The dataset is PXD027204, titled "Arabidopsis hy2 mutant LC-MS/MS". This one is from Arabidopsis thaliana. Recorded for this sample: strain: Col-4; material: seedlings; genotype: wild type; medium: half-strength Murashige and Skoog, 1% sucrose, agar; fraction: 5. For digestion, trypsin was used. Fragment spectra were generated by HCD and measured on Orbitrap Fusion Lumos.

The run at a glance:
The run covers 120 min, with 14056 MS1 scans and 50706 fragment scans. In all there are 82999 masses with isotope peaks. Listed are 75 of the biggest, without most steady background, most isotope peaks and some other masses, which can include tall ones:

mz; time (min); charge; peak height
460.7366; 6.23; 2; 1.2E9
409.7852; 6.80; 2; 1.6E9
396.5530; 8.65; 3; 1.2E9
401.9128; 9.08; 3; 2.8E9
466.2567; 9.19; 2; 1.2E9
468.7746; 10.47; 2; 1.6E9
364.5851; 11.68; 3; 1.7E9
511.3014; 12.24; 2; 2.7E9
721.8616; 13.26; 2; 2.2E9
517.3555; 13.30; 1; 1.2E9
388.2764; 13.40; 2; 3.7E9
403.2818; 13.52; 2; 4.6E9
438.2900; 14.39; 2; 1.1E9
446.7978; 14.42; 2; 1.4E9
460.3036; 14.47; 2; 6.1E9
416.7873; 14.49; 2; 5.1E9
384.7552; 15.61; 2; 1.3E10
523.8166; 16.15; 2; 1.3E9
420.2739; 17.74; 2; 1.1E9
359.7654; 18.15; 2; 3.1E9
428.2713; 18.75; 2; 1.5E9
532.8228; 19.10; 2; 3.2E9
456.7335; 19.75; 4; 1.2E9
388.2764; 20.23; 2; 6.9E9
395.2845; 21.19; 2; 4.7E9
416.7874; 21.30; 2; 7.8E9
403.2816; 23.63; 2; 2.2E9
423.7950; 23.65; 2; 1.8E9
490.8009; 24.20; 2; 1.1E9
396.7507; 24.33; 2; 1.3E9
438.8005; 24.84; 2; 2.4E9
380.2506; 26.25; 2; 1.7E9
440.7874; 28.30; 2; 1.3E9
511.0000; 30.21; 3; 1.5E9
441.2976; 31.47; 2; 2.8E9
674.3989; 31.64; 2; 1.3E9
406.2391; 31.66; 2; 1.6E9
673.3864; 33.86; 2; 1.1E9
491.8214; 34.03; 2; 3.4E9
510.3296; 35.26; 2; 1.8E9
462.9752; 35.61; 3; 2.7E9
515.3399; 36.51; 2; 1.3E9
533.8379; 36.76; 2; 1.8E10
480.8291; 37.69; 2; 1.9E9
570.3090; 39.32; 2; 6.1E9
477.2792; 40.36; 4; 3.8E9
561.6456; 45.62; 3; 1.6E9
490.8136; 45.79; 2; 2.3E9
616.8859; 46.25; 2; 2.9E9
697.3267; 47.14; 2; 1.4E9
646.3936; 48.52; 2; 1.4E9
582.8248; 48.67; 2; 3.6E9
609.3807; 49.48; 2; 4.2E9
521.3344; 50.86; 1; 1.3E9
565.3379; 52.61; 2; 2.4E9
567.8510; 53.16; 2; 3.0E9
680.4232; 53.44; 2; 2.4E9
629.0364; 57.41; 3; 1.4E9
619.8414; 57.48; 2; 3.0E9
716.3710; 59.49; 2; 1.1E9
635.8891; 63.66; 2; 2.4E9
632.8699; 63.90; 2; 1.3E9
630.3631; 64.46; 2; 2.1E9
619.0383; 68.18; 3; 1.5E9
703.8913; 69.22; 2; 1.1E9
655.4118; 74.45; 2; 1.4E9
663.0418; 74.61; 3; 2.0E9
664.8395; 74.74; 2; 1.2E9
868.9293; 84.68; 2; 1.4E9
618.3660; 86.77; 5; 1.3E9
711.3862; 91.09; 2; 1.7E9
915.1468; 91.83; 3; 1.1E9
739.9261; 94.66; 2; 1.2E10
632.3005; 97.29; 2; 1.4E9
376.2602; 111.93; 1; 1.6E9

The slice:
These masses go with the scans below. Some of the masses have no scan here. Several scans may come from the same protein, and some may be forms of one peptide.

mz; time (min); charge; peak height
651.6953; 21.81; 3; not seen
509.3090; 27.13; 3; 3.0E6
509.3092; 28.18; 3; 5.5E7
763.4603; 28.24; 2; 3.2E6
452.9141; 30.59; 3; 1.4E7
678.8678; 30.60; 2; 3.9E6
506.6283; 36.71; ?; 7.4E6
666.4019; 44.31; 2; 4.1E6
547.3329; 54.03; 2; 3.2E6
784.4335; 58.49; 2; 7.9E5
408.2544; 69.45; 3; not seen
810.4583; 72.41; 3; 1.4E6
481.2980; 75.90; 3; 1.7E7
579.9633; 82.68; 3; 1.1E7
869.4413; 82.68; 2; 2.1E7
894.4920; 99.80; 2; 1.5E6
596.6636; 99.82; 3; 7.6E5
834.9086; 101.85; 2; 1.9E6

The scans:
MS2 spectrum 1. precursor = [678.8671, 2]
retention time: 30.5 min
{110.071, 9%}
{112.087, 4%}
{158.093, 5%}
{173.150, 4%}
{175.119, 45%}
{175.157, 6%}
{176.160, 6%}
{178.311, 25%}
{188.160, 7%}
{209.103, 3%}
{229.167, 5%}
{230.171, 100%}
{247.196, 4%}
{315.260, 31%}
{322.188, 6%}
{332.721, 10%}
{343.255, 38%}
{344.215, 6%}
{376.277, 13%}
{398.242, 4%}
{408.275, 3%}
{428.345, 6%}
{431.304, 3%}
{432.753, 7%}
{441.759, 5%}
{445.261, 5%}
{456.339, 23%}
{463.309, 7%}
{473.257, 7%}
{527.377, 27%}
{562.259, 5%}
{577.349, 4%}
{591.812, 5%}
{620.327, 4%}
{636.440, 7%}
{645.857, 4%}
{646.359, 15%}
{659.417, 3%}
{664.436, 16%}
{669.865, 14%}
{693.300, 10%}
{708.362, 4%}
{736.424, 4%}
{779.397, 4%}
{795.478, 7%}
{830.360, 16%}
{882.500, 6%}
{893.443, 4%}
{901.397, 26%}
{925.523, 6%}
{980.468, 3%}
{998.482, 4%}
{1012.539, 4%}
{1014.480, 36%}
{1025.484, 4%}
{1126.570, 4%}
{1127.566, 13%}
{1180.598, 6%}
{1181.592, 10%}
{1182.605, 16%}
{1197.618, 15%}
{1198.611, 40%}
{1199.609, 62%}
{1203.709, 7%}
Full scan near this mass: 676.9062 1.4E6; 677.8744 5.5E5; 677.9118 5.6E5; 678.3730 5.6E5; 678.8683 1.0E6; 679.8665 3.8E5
Fragment assignments:
  175.12 y1 +R
  562.26 y5
  693.30 y6 +M
  830.36 y7 +H
  901.40 y8 +A
  1014.48 y9 +I
  343.26 b1 +(+229.16)-I
  456.34 b2 +I
  527.38 b3 +A
  664.44 b4 +H
  795.48 b5 +M
  398.24 b5^2
  882.50 b6 +S
  441.76 b6^2
  591.81 b9^2 +AND
  158.09 y1-17
  432.75 b6-18^2
  315.26 a1
  428.35 a2
  636.44 a4
  669.87 prec-18^2
  209.10 int AH
  322.19 int IAH
  110.07 imm(H)
  112.09 imm(R-17)
  230.17 intact tag
Matches:
- (+229.16)-IIAHMSANDR (0.99)
Source protein: Glucose-6-phosphate isomerase 1, chloroplastic (PGI1, Q8H103)

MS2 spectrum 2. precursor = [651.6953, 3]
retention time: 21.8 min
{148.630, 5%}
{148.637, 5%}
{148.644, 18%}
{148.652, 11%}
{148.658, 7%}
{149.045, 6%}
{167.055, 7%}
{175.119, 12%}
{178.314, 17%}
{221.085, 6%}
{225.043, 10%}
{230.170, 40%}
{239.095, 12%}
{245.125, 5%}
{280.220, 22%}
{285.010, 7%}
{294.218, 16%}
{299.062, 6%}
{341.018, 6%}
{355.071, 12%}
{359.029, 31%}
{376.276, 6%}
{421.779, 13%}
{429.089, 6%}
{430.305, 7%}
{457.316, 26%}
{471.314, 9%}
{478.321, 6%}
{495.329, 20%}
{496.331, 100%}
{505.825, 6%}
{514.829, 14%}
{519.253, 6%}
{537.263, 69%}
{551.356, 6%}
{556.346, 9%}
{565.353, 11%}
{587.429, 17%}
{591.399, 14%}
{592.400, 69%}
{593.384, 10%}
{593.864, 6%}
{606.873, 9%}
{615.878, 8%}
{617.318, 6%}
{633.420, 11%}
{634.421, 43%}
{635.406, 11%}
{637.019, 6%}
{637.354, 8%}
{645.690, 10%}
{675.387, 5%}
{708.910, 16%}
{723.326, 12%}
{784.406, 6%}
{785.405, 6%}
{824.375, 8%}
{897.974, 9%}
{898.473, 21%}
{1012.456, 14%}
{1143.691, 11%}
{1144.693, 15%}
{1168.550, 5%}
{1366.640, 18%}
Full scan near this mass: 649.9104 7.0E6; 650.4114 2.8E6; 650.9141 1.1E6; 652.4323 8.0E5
Fragment assignments:
  175.12 y1 +R
  537.26 y5
  723.33 y7 +AN(+0.98)
  824.38 y8 +T
  1012.46 y10 +ST
  1168.55 y12 +GV
  1366.64 y14 +PT
  587.43 b1 +(+229.16)-K(+229.16)
  294.22 b1^2
  421.78 b4^2 +PTG
  471.31 b5^2 +V
  514.83 b6^2 +S
  565.35 b7^2 +T
  615.88 b8^2 +T
  708.91 b10^2 +AN(+0.98)
  245.13 y2-17
  519.25 y5-18
  505.83 b6-18^2
  556.35 b7-18^2
  606.87 b8-18^2
  645.69 prec-18^3
  230.17 intact tag
Matches:
- (+229.16)-K(+229.16)PTGVSTTAN(+0.98)SSTSR (0.99)
Source protein: Protein IQ-DOMAIN 29 (IQD29, A0A1P8B0B7)

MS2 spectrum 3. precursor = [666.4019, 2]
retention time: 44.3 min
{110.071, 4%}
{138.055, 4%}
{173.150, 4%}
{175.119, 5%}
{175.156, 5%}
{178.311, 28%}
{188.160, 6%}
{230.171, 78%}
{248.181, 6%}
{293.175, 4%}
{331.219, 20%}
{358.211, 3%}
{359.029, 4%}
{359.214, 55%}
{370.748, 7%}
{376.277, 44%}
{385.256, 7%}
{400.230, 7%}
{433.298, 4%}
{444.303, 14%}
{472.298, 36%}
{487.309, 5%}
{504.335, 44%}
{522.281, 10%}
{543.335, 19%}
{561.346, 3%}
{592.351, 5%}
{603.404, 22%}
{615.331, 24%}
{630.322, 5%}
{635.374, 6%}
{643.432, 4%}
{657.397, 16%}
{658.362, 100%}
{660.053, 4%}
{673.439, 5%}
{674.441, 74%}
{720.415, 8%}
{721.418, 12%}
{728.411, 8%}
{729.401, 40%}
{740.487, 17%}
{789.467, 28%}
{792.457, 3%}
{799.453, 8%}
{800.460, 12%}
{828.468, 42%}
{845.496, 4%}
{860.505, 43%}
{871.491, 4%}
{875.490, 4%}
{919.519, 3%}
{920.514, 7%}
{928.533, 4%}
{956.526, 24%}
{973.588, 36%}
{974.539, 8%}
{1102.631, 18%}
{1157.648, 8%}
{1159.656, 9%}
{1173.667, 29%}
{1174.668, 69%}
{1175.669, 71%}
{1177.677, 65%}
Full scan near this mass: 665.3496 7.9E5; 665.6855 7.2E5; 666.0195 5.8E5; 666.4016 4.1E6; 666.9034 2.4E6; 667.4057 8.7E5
Fragment assignments:
  376.28 y1 +K(+229.16)
  504.34 y2 +Q
  603.40 y3 +V
  674.44 y4 +A
  789.47 y5 +D
  860.51 y6 +A
  973.59 y7 +I
  359.21 b1 +(+229.16)-E
  472.30 b2 +I
  543.34 b3 +A
  658.36 b4 +D
  729.40 b5 +A
  828.47 b6 +V
  956.53 b7 +Q
  487.31 y2-17
  331.22 a1
  444.30 a2
  928.53 a7
  657.40 prec-18^2
  230.17 intact tag
Matches:
- (+229.16)-EIADAVQK(+229.16) (0.99)
Source protein: Protein IQ-DOMAIN 29 (IQD29, A0A1P8B0B7)
Looks chimeric with: (+229.16)-AAQDIAAADM(+15.99)APTHPIR, 3+, precursor 665.35. Ions: y1 175.12, y3 385.26, b4 615.33, y6 720.42, b5 728.41, b6 799.45

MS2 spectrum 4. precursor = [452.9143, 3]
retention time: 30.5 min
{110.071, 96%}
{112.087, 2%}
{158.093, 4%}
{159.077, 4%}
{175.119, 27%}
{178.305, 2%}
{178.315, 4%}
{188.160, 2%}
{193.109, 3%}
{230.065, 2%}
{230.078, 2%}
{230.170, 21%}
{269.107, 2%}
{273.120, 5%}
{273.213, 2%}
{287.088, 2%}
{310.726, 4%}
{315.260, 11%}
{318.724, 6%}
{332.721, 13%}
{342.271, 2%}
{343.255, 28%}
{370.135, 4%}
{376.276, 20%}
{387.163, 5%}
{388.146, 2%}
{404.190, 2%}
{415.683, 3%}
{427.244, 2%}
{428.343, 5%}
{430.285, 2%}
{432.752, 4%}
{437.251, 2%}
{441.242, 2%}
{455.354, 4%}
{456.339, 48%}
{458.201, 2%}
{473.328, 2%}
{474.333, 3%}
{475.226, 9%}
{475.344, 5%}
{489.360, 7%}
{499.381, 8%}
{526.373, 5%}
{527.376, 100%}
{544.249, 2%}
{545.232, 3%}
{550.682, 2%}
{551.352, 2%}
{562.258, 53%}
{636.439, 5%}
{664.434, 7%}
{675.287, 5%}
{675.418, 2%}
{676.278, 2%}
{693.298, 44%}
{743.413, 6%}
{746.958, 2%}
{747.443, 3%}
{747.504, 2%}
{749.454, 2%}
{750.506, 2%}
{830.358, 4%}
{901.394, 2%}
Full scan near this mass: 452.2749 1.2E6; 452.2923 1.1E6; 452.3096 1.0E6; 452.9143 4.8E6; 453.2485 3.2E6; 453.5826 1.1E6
The same neutral mass as scan 1, in a different charge state and at about the same time. The peaks in common include that scan's b2, b3, b4, y1, y5, y6, y7 and y8.
Fragment assignments:
  175.12 y1 +R
  404.19 y3 +ND
  475.23 y4 +A
  562.26 y5 +S
  693.30 y6 +M
  830.36 y7 +H
  415.68 y7^2
  901.39 y8 +A
  343.26 b1 +(+229.16)-I
  456.34 b2 +I
  527.38 b3 +A
  664.43 b4 +H
  332.72 b4^2
  158.09 y1-17
  273.12 y2-17
  387.16 y3-17
  458.20 y4-17
  544.25 y5-18
  545.23 y5-17
  675.29 y6-18
  676.28 y6-17
  432.75 b6-18^2
  315.26 a1
  428.34 a2
  499.38 a3
  636.44 a4
  159.08 int SA
  230.08 int ND
  269.11 int HM
  388.15 int SAND
  110.07 imm(H)
  112.09 imm(R-17)
  230.17 intact tag
Matches:
- (+229.16)-IIAHMSANDR (0.99)
Source protein: Glucose-6-phosphate isomerase 1, chloroplastic (PGI1, Q8H103)

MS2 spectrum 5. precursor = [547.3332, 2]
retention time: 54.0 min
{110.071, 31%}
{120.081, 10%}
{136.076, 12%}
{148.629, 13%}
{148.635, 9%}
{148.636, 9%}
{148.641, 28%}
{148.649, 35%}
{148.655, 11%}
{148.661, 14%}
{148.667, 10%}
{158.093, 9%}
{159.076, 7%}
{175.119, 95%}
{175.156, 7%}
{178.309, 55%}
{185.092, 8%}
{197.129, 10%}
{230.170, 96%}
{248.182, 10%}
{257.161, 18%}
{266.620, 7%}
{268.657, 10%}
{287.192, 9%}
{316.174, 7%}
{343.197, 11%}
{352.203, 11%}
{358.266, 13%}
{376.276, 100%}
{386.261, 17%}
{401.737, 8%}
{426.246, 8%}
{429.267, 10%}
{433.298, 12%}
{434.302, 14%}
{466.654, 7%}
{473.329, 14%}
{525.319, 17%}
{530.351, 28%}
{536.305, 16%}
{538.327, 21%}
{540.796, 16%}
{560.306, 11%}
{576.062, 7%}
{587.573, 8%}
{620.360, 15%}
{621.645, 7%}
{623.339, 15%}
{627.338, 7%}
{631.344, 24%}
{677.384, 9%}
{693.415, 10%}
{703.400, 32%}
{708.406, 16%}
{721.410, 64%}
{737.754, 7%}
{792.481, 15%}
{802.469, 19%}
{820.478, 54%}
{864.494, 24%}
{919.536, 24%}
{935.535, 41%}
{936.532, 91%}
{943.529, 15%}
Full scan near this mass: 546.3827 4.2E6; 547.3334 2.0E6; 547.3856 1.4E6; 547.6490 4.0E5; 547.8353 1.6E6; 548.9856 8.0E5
Fragment assignments:
  175.12 y1 +R
  708.41 y6
  287.19 b1 +(+229.16)-G
  386.26 b2 +V
  620.36 b4 +FS
  721.41 b5 +T
  820.48 b6 +V
  158.09 y1-17
  257.16 y2-17
  703.40 b5-18
  802.47 b6-18
  358.27 a2
  693.42 a5
  792.48 a6
  538.33 prec-18^2
  120.08 imm(F)
  230.17 intact tag
Matches:
- (+229.16)-GVFSTVVR (0.80)
Source protein: Serine/threonine-protein kinase PRP4 homolog (C24_LOCUS13896, A0A5S9XH86), if the peptide is right

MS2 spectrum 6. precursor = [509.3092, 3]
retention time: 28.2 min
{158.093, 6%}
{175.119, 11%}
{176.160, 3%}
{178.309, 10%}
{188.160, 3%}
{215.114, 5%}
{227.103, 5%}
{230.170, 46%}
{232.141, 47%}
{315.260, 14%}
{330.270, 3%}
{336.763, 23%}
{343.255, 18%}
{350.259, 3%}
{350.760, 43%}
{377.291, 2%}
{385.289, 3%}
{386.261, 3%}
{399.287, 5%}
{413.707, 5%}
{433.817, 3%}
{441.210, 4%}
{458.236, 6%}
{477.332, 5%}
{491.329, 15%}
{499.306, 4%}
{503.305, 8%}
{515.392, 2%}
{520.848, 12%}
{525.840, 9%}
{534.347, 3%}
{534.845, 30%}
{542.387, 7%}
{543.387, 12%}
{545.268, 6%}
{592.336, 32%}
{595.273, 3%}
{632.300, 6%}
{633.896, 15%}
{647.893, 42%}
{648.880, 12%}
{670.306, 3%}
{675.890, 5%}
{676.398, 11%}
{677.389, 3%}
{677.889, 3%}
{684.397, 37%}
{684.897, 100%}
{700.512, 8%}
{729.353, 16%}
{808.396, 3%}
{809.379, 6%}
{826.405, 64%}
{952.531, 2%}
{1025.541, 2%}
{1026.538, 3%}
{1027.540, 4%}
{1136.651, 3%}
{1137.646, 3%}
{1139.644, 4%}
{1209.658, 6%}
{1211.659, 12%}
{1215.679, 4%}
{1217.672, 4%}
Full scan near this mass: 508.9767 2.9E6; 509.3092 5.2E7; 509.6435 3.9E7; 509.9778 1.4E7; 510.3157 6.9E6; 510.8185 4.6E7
Fragment assignments:
  175.12 y1 +R
  232.14 y2 +G
  458.24 y4 +PE
  545.27 y5 +S
  632.30 y6 +S
  729.35 y7 +P
  826.41 y8 +P
  413.71 y8^2
  592.34 y9^2 +K(+229.16)
  343.26 b1 +(+229.16)-I
  700.51 b2 +K(+229.16)
  350.76 b2^2
  399.29 b3^2 +P
  491.33 b5^2 +PS
  534.85 b6^2 +S
  647.89 b8^2 +PE
  676.40 b9^2 +G
  158.09 y1-17
  215.11 y2-17
  441.21 y4-17
  808.40 y8-18
  809.38 y8-17
  525.84 b6-18^2
  315.26 a1
  503.31 prec-18^3
  227.10 int PE
  595.27 int PPSSPE
  230.17 intact tag
Matches:
- (+229.16)-IK(+229.16)PPSSPEGR (0.99)
Source protein: Glucose-6-phosphate isomerase 1, chloroplastic (PGI1, Q8H103)

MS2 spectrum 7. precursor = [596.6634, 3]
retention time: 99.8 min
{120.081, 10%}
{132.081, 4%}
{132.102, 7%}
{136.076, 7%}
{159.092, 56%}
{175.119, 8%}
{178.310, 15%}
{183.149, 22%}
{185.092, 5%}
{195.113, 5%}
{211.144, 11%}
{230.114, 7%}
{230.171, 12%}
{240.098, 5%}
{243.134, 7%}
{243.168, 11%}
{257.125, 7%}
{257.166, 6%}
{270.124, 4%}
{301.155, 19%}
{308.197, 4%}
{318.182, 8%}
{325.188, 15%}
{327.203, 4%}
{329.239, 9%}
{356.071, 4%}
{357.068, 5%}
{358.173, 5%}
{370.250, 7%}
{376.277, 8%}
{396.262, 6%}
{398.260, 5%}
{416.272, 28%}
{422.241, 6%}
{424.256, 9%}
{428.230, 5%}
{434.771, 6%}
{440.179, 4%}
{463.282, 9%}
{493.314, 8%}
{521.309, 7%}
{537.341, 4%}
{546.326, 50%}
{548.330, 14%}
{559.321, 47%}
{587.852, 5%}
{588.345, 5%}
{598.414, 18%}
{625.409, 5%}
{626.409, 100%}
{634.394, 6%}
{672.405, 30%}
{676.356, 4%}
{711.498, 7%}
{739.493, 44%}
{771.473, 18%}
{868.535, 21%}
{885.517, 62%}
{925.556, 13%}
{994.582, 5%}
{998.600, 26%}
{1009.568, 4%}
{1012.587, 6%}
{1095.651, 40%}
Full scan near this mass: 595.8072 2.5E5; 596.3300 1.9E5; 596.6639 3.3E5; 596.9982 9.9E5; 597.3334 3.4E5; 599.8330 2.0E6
Fragment assignments:
  132.10 y1 +L
  318.18 y2 +W
  329.24 b1 +(+229.16)-V
  416.27 b2 +S
  626.41 b4 +PL
  739.49 b5 +L
  868.54 b6 +E
  925.56 b7 +G
  1012.59 b8 +S
  428.23 y3-18
  398.26 b2-18
  994.58 b8-18
  598.41 a4
  711.50 a5
  358.17 int TQQ
  159.09 imm(W)
  230.17 intact tag
Matches:
- (+229.16)-VSPLLEGSTTQQWL (0.99)
Source protein: Aminopeptidase P2 (APP2, Q8RY11)

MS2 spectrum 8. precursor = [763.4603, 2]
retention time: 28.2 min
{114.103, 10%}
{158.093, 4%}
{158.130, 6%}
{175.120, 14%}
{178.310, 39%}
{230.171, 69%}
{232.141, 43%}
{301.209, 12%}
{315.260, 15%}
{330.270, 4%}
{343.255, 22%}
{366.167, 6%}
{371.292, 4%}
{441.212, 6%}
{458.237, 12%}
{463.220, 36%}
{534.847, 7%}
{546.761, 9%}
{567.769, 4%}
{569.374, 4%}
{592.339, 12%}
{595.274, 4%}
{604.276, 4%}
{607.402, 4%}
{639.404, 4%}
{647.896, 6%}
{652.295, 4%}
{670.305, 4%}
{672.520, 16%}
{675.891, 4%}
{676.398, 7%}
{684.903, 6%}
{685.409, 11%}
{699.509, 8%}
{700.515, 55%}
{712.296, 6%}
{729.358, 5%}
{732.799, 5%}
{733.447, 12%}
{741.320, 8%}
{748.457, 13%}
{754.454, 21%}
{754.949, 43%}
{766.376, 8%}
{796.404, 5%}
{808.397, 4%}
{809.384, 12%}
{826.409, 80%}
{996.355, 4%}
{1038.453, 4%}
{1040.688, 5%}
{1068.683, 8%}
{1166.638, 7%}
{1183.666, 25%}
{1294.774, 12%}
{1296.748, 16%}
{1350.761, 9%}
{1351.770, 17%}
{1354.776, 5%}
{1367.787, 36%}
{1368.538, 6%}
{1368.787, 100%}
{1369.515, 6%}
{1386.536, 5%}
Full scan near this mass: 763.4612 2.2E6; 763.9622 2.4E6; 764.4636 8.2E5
Same neutral mass as scan 6, in a different charge state and at about the same time. The peaks in common include scan 6's b6^2, b8^2, y1, y2, y4, y7, y8 and y9^2.
Fragment assignments:
  175.12 y1 +R
  232.14 y2 +G
  458.24 y4 +PE
  729.36 y7 +PSS
  826.41 y8 +P
  1183.67 y9 +K(+229.16)
  592.34 y9^2
  343.26 b1 +(+229.16)-I
  700.52 b2 +K(+229.16)
  1068.68 b6
  534.85 b6^2
  1294.77 b8 +PE
  647.90 b8^2
  158.09 y1-17
  441.21 y4-17
  808.40 y8-18
  809.38 y8-17
  1166.64 y9-17
  315.26 a1
  672.52 a2
  1040.69 a6
  754.45 prec-18^2
  754.95 prec-17^2
  595.27 int PPSSPE
  639.40 int K(+229.16)PPS
  230.17 intact tag
Matches:
- (+229.16)-IK(+229.16)PPSSPEGR (0.99)
Source protein: Glucose-6-phosphate isomerase 1, chloroplastic (PGI1, Q8H103)

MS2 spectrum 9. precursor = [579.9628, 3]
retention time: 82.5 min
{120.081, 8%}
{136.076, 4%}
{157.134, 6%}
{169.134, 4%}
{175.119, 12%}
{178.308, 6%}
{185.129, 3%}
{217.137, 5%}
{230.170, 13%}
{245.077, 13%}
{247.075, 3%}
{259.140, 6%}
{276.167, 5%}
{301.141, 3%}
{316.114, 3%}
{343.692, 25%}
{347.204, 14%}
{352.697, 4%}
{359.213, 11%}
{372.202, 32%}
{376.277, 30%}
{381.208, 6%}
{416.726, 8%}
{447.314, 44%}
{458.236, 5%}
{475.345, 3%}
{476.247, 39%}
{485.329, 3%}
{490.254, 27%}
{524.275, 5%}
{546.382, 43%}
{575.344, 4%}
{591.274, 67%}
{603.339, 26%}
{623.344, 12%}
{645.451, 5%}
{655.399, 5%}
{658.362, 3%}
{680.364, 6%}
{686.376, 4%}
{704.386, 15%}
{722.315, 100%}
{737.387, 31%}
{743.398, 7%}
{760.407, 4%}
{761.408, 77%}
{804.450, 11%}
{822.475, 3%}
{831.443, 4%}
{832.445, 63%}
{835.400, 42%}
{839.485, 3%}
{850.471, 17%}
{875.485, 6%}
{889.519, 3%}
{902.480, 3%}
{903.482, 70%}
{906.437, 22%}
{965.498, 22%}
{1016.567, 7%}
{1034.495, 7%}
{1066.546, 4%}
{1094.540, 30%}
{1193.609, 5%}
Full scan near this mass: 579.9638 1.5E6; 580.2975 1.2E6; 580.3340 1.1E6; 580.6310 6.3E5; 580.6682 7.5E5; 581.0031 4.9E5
Fragment assignments:
  175.12 y1 +R
  276.17 y2 +T
  347.20 y3 +A
  476.25 y4 +E
  591.27 y5 +D
  722.32 y6 +M
  835.40 y7 +L
  906.44 y8 +A
  1034.50 y10 +GA
  359.21 b1 +(+229.16)-E
  490.25 b2 +M
  603.34 b3 +L
  704.39 b4 +T
  761.41 b5 +G
  832.45 b6 +A
  903.48 b7 +A
  1016.57 b8 +L
  259.14 y2-17
  458.24 y4-18
  686.38 b4-18
  743.40 b5-18
  575.34 a3
  804.45 a6
  875.49 a7
  157.13 int AL-28
  185.13 int AL
  245.08 int DE
  247.08 int MD
  316.11 int DEA
  230.17 intact tag
Matches:
- (+229.16)-EMLTGAALMDEATR (0.99)
Source protein: Glucose-6-phosphate isomerase 1, chloroplastic (PGI1, Q8H103)

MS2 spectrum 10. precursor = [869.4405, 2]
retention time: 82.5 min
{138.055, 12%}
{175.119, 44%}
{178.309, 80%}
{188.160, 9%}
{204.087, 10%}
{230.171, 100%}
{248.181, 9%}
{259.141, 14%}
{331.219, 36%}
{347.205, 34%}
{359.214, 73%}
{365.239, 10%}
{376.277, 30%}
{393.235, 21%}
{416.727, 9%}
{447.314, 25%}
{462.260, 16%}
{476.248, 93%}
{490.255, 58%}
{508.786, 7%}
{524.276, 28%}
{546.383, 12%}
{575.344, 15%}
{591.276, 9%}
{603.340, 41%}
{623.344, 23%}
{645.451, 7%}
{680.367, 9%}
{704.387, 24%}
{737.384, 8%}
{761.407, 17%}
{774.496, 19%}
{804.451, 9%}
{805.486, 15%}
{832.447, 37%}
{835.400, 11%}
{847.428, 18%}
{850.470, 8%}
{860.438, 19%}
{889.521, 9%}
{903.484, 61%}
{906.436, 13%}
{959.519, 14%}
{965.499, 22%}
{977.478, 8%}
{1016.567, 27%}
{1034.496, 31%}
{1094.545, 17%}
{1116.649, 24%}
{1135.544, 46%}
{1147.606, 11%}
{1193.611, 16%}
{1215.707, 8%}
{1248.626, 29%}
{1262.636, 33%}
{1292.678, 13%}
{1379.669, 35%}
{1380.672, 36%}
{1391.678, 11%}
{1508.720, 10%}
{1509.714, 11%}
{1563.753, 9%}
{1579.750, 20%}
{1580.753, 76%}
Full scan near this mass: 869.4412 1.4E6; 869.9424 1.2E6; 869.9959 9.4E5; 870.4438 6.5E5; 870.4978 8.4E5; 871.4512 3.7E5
The same neutral mass as scan 9, in a different charge state and at about the same time. The peaks in common include that scan's b8, y1, y3, y4, y5, y7, y8 and y10.
Fragment assignments:
  175.12 y1 +R
  347.21 y3 +AT
  476.25 y4 +E
  591.28 y5 +D
  835.40 y7 +LM
  906.44 y8 +A
  977.48 y9 +A
  1034.50 y10 +G
  1135.54 y11 +T
  1248.63 y12 +L
  1379.67 y13 +M
  359.21 b1 +(+229.16)-E
  490.26 b2 +M
  603.34 b3 +L
  704.39 b4 +T
  761.41 b5 +G
  832.45 b6 +A
  903.48 b7 +A
  1016.57 b8 +L
  1147.61 b9 +M
  1262.64 b10 +D
  1391.68 b11 +E
  1563.75 b13 +AT
  259.14 y2-17
  331.22 a1
  462.26 a2
  575.34 a3
  804.45 a6
  860.44 prec-18^2
  230.17 intact tag
  1380.67 y13 M+1
Matches:
- (+229.16)-EMLTGAALMDEATR (0.99)
Source protein: Glucose-6-phosphate isomerase 1, chloroplastic (PGI1, Q8H103)

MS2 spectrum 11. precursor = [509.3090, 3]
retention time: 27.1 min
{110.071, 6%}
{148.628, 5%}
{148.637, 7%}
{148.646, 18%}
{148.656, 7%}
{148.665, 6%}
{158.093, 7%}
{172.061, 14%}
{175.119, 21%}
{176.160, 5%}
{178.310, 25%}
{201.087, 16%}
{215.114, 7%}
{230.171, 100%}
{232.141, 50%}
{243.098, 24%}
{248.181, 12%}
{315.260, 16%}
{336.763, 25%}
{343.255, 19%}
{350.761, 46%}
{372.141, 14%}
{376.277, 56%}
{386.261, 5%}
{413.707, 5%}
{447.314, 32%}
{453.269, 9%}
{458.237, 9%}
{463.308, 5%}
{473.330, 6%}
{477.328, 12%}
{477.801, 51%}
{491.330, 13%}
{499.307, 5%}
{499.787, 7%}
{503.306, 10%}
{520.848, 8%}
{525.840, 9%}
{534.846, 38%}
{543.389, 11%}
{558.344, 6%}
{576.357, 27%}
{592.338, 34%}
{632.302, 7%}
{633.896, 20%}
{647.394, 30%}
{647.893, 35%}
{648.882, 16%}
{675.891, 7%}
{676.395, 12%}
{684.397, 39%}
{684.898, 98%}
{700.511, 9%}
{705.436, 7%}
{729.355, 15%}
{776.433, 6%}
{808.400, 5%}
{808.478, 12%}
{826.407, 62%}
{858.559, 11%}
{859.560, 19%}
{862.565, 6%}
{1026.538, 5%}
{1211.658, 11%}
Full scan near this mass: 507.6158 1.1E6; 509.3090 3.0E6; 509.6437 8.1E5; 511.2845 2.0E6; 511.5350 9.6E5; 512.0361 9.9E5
The same precursor as scan 6. Shared peaks include scan 6's y1, y2, y4, y6, y7, y8, y8^2 and y9^2.
Fragment assignments:
  175.12 y1 +R
  232.14 y2 +G
  458.24 y4 +PE
  632.30 y6 +SS
  729.36 y7 +P
  826.41 y8 +P
  413.71 y8^2
  592.34 y9^2 +K(+229.16)
  343.26 b1 +(+229.16)-I
  700.51 b2 +K(+229.16)
  350.76 b2^2
  491.33 b5^2 +PPS
  534.85 b6^2 +S
  647.89 b8^2 +PE
  158.09 y1-17
  215.11 y2-17
  808.40 y8-18
  525.84 b6-18^2
  315.26 a1
  503.31 prec-18^3
  230.17 intact tag
Matches:
- (+229.16)-IK(+229.16)PPSSPEGR (0.99)
Source protein: Glucose-6-phosphate isomerase 1, chloroplastic (PGI1, Q8H103)

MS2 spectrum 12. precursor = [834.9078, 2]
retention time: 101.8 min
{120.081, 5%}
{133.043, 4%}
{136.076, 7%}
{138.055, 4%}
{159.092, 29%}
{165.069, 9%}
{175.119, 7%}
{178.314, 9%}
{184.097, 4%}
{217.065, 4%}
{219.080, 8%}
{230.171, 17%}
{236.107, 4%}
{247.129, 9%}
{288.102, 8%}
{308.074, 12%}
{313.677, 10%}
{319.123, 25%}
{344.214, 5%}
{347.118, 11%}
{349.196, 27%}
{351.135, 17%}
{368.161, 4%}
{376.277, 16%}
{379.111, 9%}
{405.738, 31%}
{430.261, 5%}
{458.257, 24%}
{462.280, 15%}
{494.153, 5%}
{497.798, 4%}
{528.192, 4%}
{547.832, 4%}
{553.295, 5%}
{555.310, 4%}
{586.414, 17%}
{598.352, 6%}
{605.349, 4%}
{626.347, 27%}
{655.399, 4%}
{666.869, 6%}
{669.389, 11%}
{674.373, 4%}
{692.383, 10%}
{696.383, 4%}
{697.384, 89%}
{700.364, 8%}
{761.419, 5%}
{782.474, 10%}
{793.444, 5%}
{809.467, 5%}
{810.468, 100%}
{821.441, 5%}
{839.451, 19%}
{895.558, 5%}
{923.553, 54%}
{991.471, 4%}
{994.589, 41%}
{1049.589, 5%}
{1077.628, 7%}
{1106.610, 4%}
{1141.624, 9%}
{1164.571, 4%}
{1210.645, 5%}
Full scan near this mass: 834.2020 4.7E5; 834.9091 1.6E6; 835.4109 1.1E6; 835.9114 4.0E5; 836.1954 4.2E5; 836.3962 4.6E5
Fragment assignments:
  368.16 y2 +WY
  528.19 y3 +C(+57.02)
  344.21 b1 +(+229.16)-N
  458.26 b2 +N
  555.31 b3 +P
  626.35 b4 +A
  697.38 b5 +A
  810.47 b6 +L
  923.55 b7 +L
  994.59 b8 +A
  1141.62 b9 +M(+15.99)
  793.44 b6-17
  1077.63 b9-64
  430.26 a2
  598.35 a4
  669.39 a5
  782.47 a6
  895.56 a7
  219.08 int AM(+15.99)
  308.07 int M(+15.99)C(+57.02)
  319.12 int C(+57.02)W-28
  347.12 int C(+57.02)W
  379.11 int AM(+15.99)C(+57.02)
  494.15 int M(+15.99)C(+57.02)W
  133.04 imm(C(cam))
  136.08 imm(Y)
  159.09 imm(W)
  230.17 intact tag
Matches:
- (+229.16)-NNPAALLAM(+15.99)C(+57.02)WY (0.99)
Source protein: Glucose-6-phosphate isomerase 1, chloroplastic (PGI1, Q8H103)

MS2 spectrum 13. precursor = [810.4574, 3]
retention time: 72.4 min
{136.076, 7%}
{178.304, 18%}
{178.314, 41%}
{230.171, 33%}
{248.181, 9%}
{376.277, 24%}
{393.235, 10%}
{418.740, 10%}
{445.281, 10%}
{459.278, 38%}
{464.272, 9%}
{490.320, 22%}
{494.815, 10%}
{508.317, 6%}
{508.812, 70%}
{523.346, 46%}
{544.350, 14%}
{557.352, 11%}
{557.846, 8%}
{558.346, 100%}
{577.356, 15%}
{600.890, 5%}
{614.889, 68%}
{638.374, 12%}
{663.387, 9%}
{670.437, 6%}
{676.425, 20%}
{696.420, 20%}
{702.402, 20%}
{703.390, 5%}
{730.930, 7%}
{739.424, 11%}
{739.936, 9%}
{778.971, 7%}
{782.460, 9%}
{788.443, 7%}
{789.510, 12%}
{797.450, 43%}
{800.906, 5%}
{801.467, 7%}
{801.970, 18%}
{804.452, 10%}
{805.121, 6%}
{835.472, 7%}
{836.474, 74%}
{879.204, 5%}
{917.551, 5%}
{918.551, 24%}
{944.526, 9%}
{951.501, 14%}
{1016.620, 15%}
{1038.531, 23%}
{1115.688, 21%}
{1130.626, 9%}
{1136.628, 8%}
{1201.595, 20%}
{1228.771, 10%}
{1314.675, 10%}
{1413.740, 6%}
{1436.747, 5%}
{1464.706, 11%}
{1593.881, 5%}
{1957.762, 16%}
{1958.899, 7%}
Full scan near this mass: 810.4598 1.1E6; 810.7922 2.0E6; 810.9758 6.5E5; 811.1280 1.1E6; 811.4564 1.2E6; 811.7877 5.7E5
Fragment assignments:
  376.28 y1 +K(+229.16)
  523.35 y2 +F
  638.37 y3 +D
  739.42 y4 +T
  836.47 y5 +P
  418.74 y5^2
  951.50 y6 +D
  1038.53 y7 +S
  1201.60 y8 +Y
  1314.68 y9 +I
  1413.74 y10 +V
  917.55 b4
  459.28 b4^2
  1016.62 b5 +V
  508.81 b5^2
  1115.69 b6 +V
  558.35 b6^2
  1228.77 b7 +I
  614.89 b7^2
  696.42 b8^2 +Y
  739.94 b9^2 +S
  1593.88 b10 +D
  797.45 b10^2
  730.93 b9-18^2
  788.44 b10-18^2
  804.45 prec-18^3
  136.08 imm(Y)
  230.17 intact tag
Matches:
- (+229.16)-SK(+229.16)NEVVIYSDPTDFK(+229.16) (0.99)
Source protein: Proline-rich protein 1 (PRP1, Q9FZ35)

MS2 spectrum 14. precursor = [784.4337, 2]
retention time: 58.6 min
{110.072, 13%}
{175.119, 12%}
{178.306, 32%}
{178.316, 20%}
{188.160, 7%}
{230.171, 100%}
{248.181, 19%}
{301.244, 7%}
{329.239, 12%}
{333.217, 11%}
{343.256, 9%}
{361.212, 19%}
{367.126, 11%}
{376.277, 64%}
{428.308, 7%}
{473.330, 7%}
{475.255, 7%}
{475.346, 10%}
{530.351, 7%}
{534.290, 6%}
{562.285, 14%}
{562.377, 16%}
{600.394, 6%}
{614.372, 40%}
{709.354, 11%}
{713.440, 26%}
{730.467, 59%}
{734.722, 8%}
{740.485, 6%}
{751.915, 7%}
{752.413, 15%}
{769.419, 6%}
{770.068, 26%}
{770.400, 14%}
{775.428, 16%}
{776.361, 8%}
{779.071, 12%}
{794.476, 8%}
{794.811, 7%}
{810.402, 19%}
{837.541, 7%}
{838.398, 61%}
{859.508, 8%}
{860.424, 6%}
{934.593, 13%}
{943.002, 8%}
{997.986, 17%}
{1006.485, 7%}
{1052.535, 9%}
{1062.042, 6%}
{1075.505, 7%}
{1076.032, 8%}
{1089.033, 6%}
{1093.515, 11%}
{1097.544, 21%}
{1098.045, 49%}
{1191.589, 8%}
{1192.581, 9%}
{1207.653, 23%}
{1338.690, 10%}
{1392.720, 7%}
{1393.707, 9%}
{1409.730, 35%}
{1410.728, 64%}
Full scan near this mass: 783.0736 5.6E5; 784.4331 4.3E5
Fragment assignments:
  376.28 y1 +K(+229.16)
  475.35 y2 +V
  562.38 y3 +S
  730.47 y5 +PA
  859.51 y6 +E
  1207.65 y10
  361.21 b1 +(+229.16)-M
  475.26 b3 +GG
  562.29 b4 +S
  709.35 b5 +F
  838.40 b6 +E
  1006.49 b8 +PA
  1093.52 b9 +S
  1192.58 b10 +V
  713.44 y5-17
  1075.51 b9-18
  333.22 a1
  534.29 a4
  810.40 a6
  775.43 prec-18^2
  230.17 intact tag
Matches:
- (+229.16)-MGGSFEPASVK(+229.16) (0.99)
Source protein: Kinesin-like protein KIN-14J (KIN14J, B3H6Z8)

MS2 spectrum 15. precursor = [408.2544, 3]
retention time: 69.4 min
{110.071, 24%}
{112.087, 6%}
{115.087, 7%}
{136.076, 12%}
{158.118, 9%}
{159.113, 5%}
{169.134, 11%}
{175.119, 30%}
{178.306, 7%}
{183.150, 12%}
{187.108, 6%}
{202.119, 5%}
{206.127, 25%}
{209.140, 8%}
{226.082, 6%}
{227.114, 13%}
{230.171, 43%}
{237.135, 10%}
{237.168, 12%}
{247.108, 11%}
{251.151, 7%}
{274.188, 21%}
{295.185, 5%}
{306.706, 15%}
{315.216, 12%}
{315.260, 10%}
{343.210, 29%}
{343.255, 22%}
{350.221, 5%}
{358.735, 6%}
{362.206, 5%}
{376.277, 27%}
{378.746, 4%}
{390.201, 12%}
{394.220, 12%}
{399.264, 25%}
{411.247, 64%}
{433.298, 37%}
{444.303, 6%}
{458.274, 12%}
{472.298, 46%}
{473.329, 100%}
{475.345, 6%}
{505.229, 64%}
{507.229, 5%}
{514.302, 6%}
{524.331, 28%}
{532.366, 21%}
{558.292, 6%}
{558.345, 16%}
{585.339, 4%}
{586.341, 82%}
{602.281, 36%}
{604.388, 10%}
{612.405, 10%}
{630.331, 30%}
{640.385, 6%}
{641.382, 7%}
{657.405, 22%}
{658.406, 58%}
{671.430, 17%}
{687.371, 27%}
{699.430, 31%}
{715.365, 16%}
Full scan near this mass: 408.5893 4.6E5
Fragment assignments:
  175.12 y1 +R
  274.19 y2 +V
  411.25 y3 +H
  206.13 y3^2
  524.33 y4 +L
  343.26 b1 +(+229.16)-I
  472.30 b2 +E
  586.34 b3 +N
  699.43 b4 +L
  394.22 y3-17
  315.26 a1
  444.30 a2
  558.35 a3
  671.43 a4
  350.22 int LHV
  110.07 imm(H)
  112.09 imm(R-17)
  230.17 intact tag
Matches:
- (+229.16)-IENLLHVR (0.99)
Source protein: Aminopeptidase P2 (APP2, Q8RY11)

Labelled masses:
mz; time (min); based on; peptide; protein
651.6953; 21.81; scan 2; (+229.16)-K(+229.16)PTGVSTTAN(+0.98)SSTSR; IQD29
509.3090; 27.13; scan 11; (+229.16)-IK(+229.16)PPSSPEGR; PGI1
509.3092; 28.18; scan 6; (+229.16)-IK(+229.16)PPSSPEGR; PGI1
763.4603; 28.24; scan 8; (+229.16)-IK(+229.16)PPSSPEGR; PGI1
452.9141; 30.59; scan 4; (+229.16)-IIAHMSANDR; PGI1
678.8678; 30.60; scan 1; (+229.16)-IIAHMSANDR; PGI1
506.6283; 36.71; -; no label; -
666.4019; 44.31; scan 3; (+229.16)-EIADAVQK(+229.16); IQD29
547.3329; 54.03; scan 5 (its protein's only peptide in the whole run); (+229.16)-GVFSTVVR (uncertain); Serine/threonine-protein kinase PRP4 homolog (A0A5S9XH86), if the peptide is right (rests on one peptide)
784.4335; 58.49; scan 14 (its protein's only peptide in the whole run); (+229.16)-MGGSFEPASVK(+229.16); KIN14J (rests on one peptide)
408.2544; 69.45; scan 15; (+229.16)-IENLLHVR; APP2
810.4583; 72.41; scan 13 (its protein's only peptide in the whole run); (+229.16)-SK(+229.16)NEVVIYSDPTDFK(+229.16); PRP1 (rests on one peptide)
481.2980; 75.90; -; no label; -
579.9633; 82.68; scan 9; (+229.16)-EMLTGAALMDEATR; PGI1
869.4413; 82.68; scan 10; (+229.16)-EMLTGAALMDEATR; PGI1
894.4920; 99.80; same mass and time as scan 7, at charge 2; (+229.16)-VSPLLEGSTTQQWL; APP2
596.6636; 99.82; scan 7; (+229.16)-VSPLLEGSTTQQWL; APP2
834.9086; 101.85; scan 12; (+229.16)-NNPAALLAM(+15.99)C(+57.02)WY; PGI1

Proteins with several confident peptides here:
- Scans 1, 4, 6, 8, 9, 10, 11 and 12: 4 peptides of Glucose-6-phosphate isomerase 1, chloroplastic (PGI1, Q8H103). These scans cover residues 174-183, 329-342, 348-359 and 576-585 of its 613 residues.
- Scans 2 and 3: 2 peptides of Protein IQ-DOMAIN 29 (IQD29, A0A1P8B0B7). These scans cover residues 284-298 and 378-385 of its 597 residues.
- Scans 7 and 15: 2 peptides of Aminopeptidase P2 (APP2, Q8RY11). These scans cover residues 627-634 and 687-700 of its 710 residues.